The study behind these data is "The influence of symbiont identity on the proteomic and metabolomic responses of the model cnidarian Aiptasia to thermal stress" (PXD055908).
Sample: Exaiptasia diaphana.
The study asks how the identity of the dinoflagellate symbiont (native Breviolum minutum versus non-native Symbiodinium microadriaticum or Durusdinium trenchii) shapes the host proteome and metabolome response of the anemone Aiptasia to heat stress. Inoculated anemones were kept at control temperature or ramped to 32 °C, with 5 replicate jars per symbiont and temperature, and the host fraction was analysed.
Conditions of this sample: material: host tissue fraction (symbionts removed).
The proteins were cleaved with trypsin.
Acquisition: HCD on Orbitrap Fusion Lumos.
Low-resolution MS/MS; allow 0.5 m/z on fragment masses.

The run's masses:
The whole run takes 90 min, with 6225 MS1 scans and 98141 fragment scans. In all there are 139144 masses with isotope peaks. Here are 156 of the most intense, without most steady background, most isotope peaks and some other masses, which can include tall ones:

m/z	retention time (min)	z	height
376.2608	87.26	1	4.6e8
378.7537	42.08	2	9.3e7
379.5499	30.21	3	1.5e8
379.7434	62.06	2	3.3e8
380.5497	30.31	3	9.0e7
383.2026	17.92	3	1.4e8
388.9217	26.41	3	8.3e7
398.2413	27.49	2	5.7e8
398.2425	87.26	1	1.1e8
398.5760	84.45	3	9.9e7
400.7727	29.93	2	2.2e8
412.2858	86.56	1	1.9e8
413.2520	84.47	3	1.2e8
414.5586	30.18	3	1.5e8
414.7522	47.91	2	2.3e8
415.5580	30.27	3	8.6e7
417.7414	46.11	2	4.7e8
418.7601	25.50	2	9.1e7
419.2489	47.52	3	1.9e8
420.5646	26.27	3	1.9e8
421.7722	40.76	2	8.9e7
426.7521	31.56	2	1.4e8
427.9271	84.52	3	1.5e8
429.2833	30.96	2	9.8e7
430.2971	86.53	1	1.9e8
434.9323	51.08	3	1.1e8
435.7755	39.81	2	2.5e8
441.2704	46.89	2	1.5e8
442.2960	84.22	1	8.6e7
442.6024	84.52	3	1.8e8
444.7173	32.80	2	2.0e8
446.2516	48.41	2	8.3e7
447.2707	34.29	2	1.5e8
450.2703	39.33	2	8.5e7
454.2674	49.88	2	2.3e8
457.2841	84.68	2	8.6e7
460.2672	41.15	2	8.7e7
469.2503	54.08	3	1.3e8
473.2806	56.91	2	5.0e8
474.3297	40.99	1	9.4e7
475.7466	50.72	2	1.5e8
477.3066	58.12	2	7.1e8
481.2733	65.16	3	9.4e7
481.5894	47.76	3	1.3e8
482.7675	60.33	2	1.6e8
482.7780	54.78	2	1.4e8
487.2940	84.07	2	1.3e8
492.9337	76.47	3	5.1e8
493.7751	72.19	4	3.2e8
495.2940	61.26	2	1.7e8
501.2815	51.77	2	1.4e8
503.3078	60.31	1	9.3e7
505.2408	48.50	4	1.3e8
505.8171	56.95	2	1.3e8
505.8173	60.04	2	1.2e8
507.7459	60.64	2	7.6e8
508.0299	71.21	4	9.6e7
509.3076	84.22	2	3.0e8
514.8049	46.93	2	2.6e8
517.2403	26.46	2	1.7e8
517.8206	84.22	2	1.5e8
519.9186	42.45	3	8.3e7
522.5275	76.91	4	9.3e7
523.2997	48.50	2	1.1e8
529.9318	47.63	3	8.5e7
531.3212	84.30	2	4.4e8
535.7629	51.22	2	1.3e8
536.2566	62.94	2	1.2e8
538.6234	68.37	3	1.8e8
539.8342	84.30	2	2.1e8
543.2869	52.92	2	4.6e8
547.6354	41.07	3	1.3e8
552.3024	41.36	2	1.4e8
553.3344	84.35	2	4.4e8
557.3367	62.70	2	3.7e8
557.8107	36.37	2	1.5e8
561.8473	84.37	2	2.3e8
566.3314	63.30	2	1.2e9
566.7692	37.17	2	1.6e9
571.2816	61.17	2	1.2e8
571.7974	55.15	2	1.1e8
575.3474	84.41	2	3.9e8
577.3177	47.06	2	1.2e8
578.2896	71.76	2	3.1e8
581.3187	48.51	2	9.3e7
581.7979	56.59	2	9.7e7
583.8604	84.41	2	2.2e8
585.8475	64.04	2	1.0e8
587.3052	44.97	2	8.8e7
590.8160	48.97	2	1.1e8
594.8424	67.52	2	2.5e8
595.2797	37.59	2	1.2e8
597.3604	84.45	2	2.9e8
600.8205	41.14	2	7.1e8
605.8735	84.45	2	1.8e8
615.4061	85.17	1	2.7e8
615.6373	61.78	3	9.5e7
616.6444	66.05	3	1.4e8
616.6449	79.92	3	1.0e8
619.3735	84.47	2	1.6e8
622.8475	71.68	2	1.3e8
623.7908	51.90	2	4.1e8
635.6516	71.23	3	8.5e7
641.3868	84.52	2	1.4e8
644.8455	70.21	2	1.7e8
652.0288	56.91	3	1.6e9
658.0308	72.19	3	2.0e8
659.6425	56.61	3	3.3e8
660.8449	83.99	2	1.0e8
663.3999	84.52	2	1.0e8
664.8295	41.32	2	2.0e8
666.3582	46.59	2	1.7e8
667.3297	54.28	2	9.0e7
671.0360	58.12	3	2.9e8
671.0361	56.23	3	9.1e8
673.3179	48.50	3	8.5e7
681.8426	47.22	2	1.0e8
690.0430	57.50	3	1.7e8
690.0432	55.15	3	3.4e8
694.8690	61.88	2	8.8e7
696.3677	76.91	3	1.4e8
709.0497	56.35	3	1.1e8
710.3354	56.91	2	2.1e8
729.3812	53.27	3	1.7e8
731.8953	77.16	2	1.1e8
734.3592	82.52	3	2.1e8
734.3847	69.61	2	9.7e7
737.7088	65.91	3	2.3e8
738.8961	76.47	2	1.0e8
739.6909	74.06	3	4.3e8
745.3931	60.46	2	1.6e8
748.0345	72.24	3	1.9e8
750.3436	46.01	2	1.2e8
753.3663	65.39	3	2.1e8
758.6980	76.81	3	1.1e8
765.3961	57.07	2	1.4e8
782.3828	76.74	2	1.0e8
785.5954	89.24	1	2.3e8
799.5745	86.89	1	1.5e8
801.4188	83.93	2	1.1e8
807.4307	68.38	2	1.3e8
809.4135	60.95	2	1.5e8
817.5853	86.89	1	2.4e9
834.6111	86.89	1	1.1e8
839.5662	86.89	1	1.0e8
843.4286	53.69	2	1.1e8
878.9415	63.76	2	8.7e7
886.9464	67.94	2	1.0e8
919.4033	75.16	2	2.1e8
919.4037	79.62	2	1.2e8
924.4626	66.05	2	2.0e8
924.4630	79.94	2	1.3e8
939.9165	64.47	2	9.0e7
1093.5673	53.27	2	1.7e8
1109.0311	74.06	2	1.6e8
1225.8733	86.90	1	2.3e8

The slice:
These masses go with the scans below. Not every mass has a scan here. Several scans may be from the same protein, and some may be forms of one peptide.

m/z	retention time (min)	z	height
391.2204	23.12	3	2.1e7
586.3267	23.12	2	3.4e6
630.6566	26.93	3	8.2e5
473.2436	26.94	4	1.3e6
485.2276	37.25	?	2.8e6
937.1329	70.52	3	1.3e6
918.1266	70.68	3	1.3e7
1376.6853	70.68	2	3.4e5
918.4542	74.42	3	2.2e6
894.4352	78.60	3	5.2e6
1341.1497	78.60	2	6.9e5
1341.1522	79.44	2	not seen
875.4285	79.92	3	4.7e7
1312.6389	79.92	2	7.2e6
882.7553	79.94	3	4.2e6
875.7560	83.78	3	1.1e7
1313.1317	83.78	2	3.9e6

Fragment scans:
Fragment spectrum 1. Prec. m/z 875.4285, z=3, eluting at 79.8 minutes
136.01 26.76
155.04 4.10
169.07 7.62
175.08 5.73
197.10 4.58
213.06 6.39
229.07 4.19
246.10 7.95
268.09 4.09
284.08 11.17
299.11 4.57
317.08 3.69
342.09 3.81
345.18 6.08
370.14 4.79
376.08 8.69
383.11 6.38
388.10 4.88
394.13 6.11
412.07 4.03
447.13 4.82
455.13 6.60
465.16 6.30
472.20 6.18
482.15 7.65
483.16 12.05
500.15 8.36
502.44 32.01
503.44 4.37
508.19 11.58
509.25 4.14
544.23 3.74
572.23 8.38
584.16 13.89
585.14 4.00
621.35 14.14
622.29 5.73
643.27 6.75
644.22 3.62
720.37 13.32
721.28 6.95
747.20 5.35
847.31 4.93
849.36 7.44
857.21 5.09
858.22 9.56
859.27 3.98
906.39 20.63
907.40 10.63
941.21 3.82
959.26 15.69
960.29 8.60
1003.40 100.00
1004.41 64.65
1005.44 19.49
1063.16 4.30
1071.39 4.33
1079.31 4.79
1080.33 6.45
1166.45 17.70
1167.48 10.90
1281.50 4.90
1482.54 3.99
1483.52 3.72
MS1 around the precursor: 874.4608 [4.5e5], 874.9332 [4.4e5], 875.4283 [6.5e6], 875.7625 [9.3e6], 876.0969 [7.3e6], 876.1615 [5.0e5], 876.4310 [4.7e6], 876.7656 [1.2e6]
First choice: ASNGGLPDYPVAGGSDYPGEVLYVAR (99%)
Assignments: y1+ (175.08), y2+ (246.10), y3+ (345.18), y4+ (508.19), y5+ (621.35), y6+ (720.37), y7+ (849.36), y8+ (906.39), y9+ (1003.40), y9++ (502.44), y10+ (1166.45), y11+ (1281.50), y14+ (1482.54), y20++ (1063.16), b6+ (500.15), b11+ (1071.39), b12++ (572.23), y2-NH3+ (229.07), b5-NH3+ (370.14), b6-H2O+ (482.15), b6-NH3+ (483.16), b9-H2O+ (857.21), b9-NH3+ (858.22), a6+ (472.20), a9+ (847.31), imm Y (136.01), y4+ isotope (509.25), y5+ isotope (622.29), y6+ isotope (721.28), b9-NH3+ isotope (859.27), y8+ isotope (907.40), y9+ isotope (1004.41), y10+ isotope (1167.48), y14+ isotope (1483.52)

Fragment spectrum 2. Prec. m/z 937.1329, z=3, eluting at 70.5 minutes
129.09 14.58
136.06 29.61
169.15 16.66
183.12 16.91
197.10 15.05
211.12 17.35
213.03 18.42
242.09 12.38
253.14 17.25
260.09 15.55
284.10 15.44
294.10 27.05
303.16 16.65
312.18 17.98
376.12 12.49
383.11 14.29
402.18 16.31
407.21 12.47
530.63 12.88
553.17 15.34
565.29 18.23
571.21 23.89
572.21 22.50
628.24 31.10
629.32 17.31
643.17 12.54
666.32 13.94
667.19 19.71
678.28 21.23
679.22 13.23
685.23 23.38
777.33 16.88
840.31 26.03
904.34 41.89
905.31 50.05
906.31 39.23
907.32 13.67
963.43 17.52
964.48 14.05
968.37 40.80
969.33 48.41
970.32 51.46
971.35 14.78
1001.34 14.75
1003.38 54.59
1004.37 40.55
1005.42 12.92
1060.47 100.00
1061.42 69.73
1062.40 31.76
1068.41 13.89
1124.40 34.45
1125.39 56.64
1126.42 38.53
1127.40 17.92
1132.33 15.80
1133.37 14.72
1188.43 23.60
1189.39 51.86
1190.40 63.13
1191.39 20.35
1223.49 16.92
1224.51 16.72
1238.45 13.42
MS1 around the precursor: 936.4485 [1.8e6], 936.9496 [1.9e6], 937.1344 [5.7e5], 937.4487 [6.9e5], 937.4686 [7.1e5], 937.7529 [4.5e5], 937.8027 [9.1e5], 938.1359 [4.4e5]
First choice: none found

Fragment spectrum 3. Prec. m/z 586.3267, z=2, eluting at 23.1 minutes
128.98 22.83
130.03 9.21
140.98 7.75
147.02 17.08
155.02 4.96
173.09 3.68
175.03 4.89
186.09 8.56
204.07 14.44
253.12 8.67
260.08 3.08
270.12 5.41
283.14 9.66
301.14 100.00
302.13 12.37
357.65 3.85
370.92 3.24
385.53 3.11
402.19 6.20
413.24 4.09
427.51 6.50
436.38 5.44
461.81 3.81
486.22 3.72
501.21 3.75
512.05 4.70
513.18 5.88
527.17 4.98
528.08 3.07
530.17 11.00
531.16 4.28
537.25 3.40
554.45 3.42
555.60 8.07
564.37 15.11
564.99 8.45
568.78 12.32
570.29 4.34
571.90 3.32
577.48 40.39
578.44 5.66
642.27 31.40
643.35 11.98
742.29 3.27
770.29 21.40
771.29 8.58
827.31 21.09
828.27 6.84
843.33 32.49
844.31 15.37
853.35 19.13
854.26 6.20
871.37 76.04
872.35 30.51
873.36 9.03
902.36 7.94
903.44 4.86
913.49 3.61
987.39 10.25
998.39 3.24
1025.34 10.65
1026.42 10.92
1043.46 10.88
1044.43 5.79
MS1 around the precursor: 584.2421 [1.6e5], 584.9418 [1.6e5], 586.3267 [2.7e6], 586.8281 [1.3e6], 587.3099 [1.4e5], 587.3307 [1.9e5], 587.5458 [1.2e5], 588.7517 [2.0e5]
First choice: IRLGSDQTPGK (99%)
Assignments: y1+ (147.02), y2+ (204.07), y3+ (301.14), y4+ (402.19), y5+ (530.17), y9+ (902.36), b2+ (270.12), b5+ (527.17), b6+ (642.27), b7+ (770.29), b8+ (871.37), b10+ (1025.34), y1-H2O+ (128.98), y2-H2O+ (186.09), y3-H2O+ (283.14), b2-NH3+ (253.12), b8-H2O+ (853.35), a7+ (742.29), parent-H2O++ (577.48), y5+ isotope (531.16), b6+ isotope (643.35), b8+ isotope (872.35), y9+ isotope (903.44)

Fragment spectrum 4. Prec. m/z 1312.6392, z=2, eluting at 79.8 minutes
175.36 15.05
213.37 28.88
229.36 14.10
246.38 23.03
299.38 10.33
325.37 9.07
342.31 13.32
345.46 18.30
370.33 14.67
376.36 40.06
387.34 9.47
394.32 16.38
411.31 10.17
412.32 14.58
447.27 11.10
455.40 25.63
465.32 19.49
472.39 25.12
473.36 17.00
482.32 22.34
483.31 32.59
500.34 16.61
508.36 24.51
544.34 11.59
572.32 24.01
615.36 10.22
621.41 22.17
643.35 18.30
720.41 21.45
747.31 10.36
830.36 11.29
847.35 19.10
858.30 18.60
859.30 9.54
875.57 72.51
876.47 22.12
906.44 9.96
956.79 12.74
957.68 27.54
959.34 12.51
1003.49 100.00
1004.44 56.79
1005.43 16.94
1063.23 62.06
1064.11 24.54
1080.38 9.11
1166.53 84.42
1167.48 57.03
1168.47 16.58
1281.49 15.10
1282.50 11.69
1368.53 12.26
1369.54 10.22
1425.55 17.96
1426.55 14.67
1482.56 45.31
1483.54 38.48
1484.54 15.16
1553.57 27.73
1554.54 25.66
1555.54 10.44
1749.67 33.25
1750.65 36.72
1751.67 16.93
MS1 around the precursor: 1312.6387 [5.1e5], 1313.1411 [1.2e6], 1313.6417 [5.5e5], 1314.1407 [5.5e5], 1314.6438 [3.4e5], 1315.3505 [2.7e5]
The same neutral mass as scan 1, in a different charge state and at about the same time. Recurring here: scan 1's y5+, y6+, y8+, y9+, y10+, y11+, y14+ and y20++.
First choice: ASNGGLPDYPVAGGSDYPGEVLYVAR (99%)
Assignments: y4+ (508.36), y5+ (621.41), y6+ (720.41), y8+ (906.44), y9+ (1003.49), y10+ (1166.53), y11+ (1281.49), y12+ (1368.53), y13+ (1425.55), y14+ (1482.56), y15+ (1553.57), y17+ (1749.67), y20++ (1063.23), b5+ (387.34), b6+ (500.34), b6-H2O+ (482.32), b6-NH3+ (483.31), b9-NH3+ (858.30), a9+ (847.35), y17++ or b9+ (875.57), b9-NH3+ isotope (859.30), y9+ isotope (1004.44), y10+ isotope (1167.48), y11+ isotope (1282.50), y12+ isotope (1369.54), y13+ isotope (1426.55), y14+ isotope (1483.54), y15+ isotope (1554.54), y17+ isotope (1750.65)

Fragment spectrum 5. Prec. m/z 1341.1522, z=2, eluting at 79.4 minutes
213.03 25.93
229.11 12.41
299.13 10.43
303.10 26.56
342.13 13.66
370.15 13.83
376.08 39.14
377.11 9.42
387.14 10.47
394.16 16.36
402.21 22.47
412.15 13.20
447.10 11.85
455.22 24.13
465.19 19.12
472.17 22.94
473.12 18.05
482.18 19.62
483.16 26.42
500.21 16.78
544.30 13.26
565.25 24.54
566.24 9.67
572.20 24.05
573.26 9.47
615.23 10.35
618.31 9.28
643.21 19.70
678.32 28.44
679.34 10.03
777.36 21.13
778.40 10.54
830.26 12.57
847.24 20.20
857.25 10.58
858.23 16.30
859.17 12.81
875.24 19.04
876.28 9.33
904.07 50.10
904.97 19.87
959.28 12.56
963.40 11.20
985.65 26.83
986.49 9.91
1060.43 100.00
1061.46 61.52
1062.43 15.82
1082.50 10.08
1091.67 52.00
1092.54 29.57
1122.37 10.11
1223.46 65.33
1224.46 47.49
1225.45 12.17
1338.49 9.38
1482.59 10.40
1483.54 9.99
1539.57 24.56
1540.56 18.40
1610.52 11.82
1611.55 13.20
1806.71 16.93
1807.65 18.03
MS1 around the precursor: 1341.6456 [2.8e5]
First choice: unassigned

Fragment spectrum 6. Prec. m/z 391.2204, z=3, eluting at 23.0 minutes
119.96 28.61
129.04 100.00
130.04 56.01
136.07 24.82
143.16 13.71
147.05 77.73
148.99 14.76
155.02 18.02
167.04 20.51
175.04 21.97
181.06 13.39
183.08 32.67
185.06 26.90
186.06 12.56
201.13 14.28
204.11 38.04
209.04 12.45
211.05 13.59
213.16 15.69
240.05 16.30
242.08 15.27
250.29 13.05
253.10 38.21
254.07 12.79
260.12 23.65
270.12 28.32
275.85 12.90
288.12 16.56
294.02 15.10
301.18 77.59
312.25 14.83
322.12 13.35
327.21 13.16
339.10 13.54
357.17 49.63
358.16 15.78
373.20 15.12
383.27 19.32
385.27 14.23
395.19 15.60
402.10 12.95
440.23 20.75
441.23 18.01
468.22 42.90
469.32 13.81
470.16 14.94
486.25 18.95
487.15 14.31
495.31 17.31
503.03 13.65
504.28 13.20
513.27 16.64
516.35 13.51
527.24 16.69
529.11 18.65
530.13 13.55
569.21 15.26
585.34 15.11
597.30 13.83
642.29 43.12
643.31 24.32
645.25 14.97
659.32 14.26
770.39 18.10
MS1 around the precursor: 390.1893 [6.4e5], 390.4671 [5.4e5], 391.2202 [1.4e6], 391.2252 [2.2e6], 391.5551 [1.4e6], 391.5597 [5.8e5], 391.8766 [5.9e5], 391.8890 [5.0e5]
Same neutral mass as scan 3, in a different charge state and at about the same time. Recurring here: that scan's b2+, b5+, b6+, b7+, y1+, y2+, y3+ and y4+.
First choice: IRLGSDQTPGK (99%)
Assignments: y1+ (147.05), y2+ (204.11), y3+ (301.18), y4+ (402.10), y6+ (645.25), y8++ (395.19), b2+ (270.12), b3+ (383.27), b4+ (440.23), b5+ (527.24), b6+ (642.29), b7+ (770.39), y1-H2O+ (129.04), b2-NH3+ (253.10), b10++ or y5-NH3+ (513.27)

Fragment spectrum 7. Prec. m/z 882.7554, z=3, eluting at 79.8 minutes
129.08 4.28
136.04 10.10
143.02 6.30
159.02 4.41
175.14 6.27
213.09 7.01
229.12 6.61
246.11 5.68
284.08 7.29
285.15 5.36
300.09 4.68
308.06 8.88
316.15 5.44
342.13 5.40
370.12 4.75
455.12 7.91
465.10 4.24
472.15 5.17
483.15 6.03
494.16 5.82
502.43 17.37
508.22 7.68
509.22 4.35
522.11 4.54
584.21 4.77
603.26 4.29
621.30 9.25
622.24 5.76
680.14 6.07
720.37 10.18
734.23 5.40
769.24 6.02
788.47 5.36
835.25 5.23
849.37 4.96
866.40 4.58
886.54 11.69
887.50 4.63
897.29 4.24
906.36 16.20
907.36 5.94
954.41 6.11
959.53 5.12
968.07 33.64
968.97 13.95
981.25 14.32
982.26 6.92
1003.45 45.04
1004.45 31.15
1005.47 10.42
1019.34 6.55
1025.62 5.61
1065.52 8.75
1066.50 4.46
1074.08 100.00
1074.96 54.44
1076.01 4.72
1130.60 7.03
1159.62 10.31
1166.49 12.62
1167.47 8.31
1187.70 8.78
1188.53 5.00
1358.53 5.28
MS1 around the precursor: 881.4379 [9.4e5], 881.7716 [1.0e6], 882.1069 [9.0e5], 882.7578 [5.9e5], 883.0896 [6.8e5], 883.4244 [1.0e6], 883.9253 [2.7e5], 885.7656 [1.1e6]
Relative to scan 4, the neutral mass is about 21.98 Da heavier. Recurring here: scan 4's y4+, y5+, y6+, y8+, y9+ and y10+. Shifted by that mass, divided by the ion's charge: that scan's y20++ to 1074.08.
First choice: ASNGGLPDYPVAGGSDYPGEVLYVAR plus a sodium ion in place of a proton (+21.982 Da), site not determined (90%)
Assignments: y1+ (175.14), y2+ (246.11), y4+ (508.22), y5+ (621.30), y6+ (720.37), y7+ (849.37), y8+ (906.36), y9+ (1003.45), y9++ (502.43), y10+ (1166.49), y19++ (1025.62), y20++ (1074.08), y21++ (1130.60), y23++ (1187.70), b2+ (159.02), b8+ (734.23), b9+ (897.29), y2-NH3+ (229.12), y5-H2O+ (603.26), y17-H2O++ (866.40), b5-NH3+ (370.12), b6-NH3+ (483.15), a6+ (472.15), imm Y (136.04), y8+ isotope (907.36), y9+ isotope (1004.45), y10+ isotope (1167.47)

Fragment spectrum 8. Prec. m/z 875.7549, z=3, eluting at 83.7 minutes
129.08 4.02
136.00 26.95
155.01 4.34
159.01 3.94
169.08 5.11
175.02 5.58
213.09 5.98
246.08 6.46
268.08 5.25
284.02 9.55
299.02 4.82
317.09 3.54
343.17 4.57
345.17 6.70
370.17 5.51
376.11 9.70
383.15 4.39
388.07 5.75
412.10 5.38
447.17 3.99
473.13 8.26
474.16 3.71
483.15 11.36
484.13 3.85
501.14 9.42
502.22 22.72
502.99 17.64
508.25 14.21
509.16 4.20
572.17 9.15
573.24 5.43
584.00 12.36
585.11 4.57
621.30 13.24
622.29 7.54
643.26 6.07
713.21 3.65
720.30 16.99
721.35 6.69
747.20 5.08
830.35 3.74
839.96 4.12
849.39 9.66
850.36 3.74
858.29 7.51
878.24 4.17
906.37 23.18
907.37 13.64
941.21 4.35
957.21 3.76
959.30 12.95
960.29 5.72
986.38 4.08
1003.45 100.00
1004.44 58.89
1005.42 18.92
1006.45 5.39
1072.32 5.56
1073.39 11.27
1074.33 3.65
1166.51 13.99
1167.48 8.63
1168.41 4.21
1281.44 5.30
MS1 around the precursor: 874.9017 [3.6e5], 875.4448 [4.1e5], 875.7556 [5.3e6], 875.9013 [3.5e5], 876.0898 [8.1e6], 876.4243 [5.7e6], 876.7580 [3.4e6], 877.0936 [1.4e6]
Compared with scan 4, this peptide measures about 0.98 Da heavier. Recurring here: that scan's y4+, y5+, y6+, y8+, y9+, y10+ and y11+.
First choice: ASN[+0.9840]GGLPDYPVAGGSDYPGEVLYVAR (95%)
Assignments: y1+ (175.02), y3+ (345.17), y4+ (508.25), y5+ (621.30), y6+ (720.30), y7+ (849.39), y8+ (906.37), y9+ (1003.45), y9++ (502.22), y10+ (1166.51), y10++ (584.00), y11+ (1281.44), b2+ (159.01), b5+ (388.07), b6+ (501.14), b11+ (1072.32), b12++ (572.17), b6-H2O+ (483.15), b9-H2O+ (858.29), a6+ (473.13), imm Y (136.00), y4+ isotope (509.16), y7+ isotope (850.36), y8+ isotope (907.37), y9+ isotope (1004.44), y10+ isotope (1167.48)

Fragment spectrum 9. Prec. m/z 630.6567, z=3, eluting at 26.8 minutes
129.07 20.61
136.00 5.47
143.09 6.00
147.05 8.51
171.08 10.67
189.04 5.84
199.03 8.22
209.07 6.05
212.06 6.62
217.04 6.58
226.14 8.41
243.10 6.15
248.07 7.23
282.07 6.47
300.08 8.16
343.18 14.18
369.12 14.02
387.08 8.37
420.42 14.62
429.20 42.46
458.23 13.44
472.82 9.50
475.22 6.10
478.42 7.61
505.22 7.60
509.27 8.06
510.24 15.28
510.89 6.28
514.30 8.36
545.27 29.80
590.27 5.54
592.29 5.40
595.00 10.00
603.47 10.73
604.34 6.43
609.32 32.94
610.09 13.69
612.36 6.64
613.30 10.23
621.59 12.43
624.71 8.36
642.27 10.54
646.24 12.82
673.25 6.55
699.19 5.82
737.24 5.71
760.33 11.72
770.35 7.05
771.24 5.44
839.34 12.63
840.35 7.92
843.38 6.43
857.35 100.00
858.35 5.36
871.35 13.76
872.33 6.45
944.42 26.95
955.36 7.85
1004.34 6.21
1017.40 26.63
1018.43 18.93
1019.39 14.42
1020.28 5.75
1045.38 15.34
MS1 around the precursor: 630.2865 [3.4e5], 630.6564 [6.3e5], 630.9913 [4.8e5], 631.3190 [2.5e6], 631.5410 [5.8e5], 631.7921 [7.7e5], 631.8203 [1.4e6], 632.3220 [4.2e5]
Relative to scan 3, the neutral mass is about 718.31 Da heavier. Shared peaks include that scan's b6+, b7+ and b8+.
First choice: IRLGSDQTPGKM[+15.9949]DVSNR (95%)
Assignments: y4+ (475.22), y5+ (590.27), y6+ (737.24), y6++ (369.12), b6+ (642.27), b7+ (770.35), b8+ (871.35), b13+++ (472.82), y4-NH3+ (458.23), y12-H2O++ (673.25), b5-H2O+ (509.27), y9++ or b5-NH3+ (510.24), b8+ isotope (872.33)

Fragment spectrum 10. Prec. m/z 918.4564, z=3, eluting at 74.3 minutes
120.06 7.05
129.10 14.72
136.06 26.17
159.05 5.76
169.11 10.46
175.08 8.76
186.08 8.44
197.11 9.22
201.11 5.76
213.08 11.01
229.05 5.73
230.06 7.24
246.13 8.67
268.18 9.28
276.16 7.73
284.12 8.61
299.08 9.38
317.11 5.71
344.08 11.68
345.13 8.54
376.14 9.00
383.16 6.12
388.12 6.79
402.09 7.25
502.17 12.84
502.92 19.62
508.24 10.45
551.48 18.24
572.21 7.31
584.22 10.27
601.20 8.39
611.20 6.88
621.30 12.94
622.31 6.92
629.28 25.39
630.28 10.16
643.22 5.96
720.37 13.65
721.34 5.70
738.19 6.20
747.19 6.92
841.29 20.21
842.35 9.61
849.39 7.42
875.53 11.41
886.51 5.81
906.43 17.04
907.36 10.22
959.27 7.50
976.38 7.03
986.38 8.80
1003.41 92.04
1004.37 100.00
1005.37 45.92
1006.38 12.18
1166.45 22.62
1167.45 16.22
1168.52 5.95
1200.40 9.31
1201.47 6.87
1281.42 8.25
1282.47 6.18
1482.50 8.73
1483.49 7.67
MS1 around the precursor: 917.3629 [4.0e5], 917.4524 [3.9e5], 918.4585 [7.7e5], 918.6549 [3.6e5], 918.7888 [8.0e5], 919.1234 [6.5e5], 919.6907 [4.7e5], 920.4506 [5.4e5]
Against scan 8, this peptide measures about 128.10 Da heavier. Shared peaks include scan 8's y4+, y5+, y6+, y7+, y8+, y9+, y9++ and y10+. Moved by the same mass: scan 8's b6+ to 629.28 (b7+ here), b11+ to 1200.40 (b12+ here).
First choice: KASN[+0.9840]GGLPDYPVAGGSDYPGEVLYVAR (85%)
Assignments: y1+ (175.08), y2+ (246.13), y3+ (345.13), y4+ (508.24), y5+ (621.30), y6+ (720.37), y7+ (849.39), y8+ (906.43), y9+ (1003.41), y9++ (502.17), y10+ (1166.45), y14+ (1482.50), y17++ (875.53), b4+ (402.09), b5++ (230.06), b7+ (629.28), b9+ (841.29), b10+ (1004.37), b10++ (502.92), b11++ (551.48), b12+ (1200.40), y2-NH3+ (229.05), b7-H2O+ (611.20), a10+ (976.38), b12++ or a7+ (601.20), b10-H2O+ or y9-NH3+ (986.38), imm Y (136.06), y5+ isotope (622.31), b7+ isotope (630.28), y6+ isotope (721.34), b9+ isotope (842.35), y8+ isotope (907.36), b10+ isotope (1005.37), y10+ isotope (1167.45), b12+ isotope (1201.47), y14+ isotope (1483.49)

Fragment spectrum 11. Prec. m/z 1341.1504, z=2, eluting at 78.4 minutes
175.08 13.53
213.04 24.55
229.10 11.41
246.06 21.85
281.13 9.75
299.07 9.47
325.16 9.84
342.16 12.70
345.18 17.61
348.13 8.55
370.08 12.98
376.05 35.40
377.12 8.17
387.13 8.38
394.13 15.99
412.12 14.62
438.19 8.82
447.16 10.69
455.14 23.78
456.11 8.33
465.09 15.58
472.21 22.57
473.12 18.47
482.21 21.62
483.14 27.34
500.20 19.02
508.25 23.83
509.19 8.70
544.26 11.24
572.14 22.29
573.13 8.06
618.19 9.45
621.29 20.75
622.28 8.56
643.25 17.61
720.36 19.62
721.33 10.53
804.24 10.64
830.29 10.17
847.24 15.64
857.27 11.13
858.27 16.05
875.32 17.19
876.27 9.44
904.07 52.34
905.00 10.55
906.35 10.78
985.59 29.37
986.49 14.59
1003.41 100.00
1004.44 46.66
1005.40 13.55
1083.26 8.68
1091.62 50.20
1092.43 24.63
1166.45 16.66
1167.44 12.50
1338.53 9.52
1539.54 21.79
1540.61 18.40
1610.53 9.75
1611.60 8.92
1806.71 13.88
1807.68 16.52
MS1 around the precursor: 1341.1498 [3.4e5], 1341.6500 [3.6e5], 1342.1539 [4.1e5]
Against scan 4, the neutral mass is about 57.02 Da heavier. Recurring here: that scan's b5+, b6+, y4+, y5+, y6+, y8+, y9+ and y10+. Moved by the same mass, divided by the ion's charge: that scan's y11+ to 1338.53, y14+ to 1539.54, y17+ to 1806.71, y20++ to 1091.62.
First choice: ASNGGLPDYPVAGGSD[+57.0215]YPGEVLYVAR (90%)
Assignments: y1+ (175.08), y2+ (246.06), y3+ (345.18), y4+ (508.25), y5+ (621.29), y6+ (720.36), y8+ (906.35), y9+ (1003.41), y10+ (1166.45), y11+ (1338.53), y14+ (1539.54), y17+ (1806.71), y17++ (904.07), y18++ (985.59), y20++ (1091.62), b5+ (387.13), b6+ (500.20), b9+ (875.32), y2-NH3+ (229.10), b5-NH3+ (370.08), b6-H2O+ (482.21), b6-NH3+ (483.14), b9-H2O+ (857.27), b9-NH3+ (858.27), a6+ (472.21), a9+ (847.24), y4+ isotope (509.19), y5+ isotope (622.28), y6+ isotope (721.33), b9+ isotope (876.27), y9+ isotope (1004.44), y10+ isotope (1167.44), y14+ isotope (1540.61), y17+ isotope (1807.68)

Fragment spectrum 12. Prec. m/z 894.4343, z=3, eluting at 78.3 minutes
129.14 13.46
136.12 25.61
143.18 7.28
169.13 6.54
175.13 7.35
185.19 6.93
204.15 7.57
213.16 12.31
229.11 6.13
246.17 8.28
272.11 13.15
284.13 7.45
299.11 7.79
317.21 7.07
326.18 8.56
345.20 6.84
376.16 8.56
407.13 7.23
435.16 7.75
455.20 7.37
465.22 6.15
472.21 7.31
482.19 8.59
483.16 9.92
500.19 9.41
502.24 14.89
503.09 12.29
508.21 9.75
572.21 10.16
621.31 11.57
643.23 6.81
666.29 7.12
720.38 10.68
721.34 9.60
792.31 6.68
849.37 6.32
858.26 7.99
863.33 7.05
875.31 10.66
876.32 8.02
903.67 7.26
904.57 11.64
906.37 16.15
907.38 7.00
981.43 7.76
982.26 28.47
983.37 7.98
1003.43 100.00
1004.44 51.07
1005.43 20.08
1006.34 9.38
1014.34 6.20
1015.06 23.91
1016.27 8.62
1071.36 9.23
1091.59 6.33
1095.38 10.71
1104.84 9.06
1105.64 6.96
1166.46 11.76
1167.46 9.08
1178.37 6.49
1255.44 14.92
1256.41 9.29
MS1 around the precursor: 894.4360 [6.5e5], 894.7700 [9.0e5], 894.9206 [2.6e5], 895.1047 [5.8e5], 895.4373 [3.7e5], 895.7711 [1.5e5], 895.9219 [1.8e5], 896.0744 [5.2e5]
The same neutral mass as scan 11, at another charge and at about the same time. Shared peaks include scan 11's y3+, y4+, y5+, y6+, y8+, y9+, y10+ and y20++.
First choice: ASNGGLPDYPVAGGSD[+57.0215]YPGEVLYVAR (65%)
Assignments: y1+ (175.13), y2+ (246.17), y3+ (345.20), y4+ (508.21), y5+ (621.31), y6+ (720.38), y7+ (849.37), y8+ (906.37), y9+ (1003.43), y9++ (502.24), y10+ (1166.46), y20++ (1091.59), b6+ (500.19), b9+ (875.31), b11+ (1071.36), b20++ (981.43), y2-NH3+ (229.11), b6-H2O+ (482.19), b6-NH3+ (483.16), b9-NH3+ (858.26), a6+ (472.21), imm Y (136.12), y8+ isotope (907.38), y9+ isotope (1004.44), y10+ isotope (1167.46)

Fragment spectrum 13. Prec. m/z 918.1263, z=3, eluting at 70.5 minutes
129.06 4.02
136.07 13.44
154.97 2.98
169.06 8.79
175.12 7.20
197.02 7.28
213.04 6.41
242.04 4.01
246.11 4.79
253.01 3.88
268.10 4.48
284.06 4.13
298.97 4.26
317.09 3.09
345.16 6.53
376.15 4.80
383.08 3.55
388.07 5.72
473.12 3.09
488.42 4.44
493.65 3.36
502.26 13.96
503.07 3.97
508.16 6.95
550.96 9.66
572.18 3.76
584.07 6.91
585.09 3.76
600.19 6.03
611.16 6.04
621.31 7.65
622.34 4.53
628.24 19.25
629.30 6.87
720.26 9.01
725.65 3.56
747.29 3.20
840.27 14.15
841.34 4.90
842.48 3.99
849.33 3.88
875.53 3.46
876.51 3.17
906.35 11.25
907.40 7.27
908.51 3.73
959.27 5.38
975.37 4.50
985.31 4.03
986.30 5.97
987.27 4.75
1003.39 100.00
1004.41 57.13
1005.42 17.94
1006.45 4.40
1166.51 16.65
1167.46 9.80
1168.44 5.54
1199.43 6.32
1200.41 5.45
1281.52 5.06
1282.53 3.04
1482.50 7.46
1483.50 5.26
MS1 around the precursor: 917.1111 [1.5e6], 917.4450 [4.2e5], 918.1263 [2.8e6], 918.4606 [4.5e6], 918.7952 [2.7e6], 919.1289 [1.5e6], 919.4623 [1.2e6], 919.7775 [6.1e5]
Relative to scan 10, the neutral mass is about 0.99 Da lighter. The peaks in common include scan 10's y3+, y4+, y5+, y6+, y7+, y8+, y10+ and y14+.
First choice: KASNGGLPDYPVAGGSDYPGEVLYVAR (99%)
Assignments: y1+ (175.12), y2+ (246.11), y3+ (345.16), y4+ (508.16), y5+ (621.31), y6+ (720.26), y7+ (849.33), y8+ (906.35), y10+ (1166.51), y11+ (1281.52), y14+ (1482.50), b7+ (628.24), b9+ (840.27), b11++ (550.96), b12+ (1199.43), b4-H2O+ (383.08), b7-NH3+ (611.16), b10-NH3+ (986.30), a10+ (975.37), b10++ or y9++ (502.26), b10+ or y9+ (1003.39), imm Y (136.07), b7+ isotope (629.30), b9+ isotope (841.34), y8+ isotope (907.40), b10-NH3+ isotope (987.27), y10+ isotope (1167.46), b12+ isotope (1200.41), y11+ isotope (1282.53), y14+ isotope (1483.50)

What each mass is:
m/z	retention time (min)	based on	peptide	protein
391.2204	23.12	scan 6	IRLGSDQTPGK	Uncharacterized protein (A0A913Y0X3)
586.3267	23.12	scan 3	IRLGSDQTPGK	Uncharacterized protein (A0A913Y0X3)
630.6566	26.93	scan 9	IRLGSDQTPGKM[+15.9949]DVSNR	Uncharacterized protein (A0A913Y0X3)
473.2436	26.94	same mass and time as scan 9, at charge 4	IRLGSDQTPGKM[+15.9949]DVSNR	Uncharacterized protein (A0A913Y0X3)
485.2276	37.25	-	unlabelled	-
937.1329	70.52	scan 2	unlabelled	-
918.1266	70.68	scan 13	KASNGGLPDYPVAGGSDYPGEVLYVAR	Uncharacterized protein (A0A913Y0X3)
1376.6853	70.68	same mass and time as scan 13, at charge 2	KASNGGLPDYPVAGGSDYPGEVLYVAR	Uncharacterized protein (A0A913Y0X3)
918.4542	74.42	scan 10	KASN[+0.9840]GGLPDYPVAGGSDYPGEVLYVAR	Uncharacterized protein (A0A913Y0X3)
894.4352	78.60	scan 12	ASNGGLPDYPVAGGSD[+57.0215]YPGEVLYVAR (uncertain)	Uncharacterized protein (A0A913Y0X3), if the peptide is right
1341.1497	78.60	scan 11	ASNGGLPDYPVAGGSD[+57.0215]YPGEVLYVAR	Uncharacterized protein (A0A913Y0X3)
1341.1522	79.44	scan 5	unlabelled	-
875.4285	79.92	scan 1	ASNGGLPDYPVAGGSDYPGEVLYVAR	Uncharacterized protein (A0A913Y0X3)
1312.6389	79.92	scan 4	ASNGGLPDYPVAGGSDYPGEVLYVAR	Uncharacterized protein (A0A913Y0X3)
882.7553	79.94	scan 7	ASNGGLPDYPVAGGSDYPGEVLYVAR + a sodium ion in place of a proton (+21.982 Da) (site open)	Uncharacterized protein (A0A913Y0X3)
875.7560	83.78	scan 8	ASN[+0.9840]GGLPDYPVAGGSDYPGEVLYVAR	Uncharacterized protein (A0A913Y0X3)
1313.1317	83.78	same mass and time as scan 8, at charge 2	ASN[+0.9840]GGLPDYPVAGGSDYPGEVLYVAR	Uncharacterized protein (A0A913Y0X3)

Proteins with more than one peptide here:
- Scans 1, 3, 4, 6, 7, 8, 9, 10, 11 and 13: 4 peptides of Uncharacterized protein (A0A913Y0X3). These scans cover residues 36-79 of its 208 residues. Scan 12 may belong here too.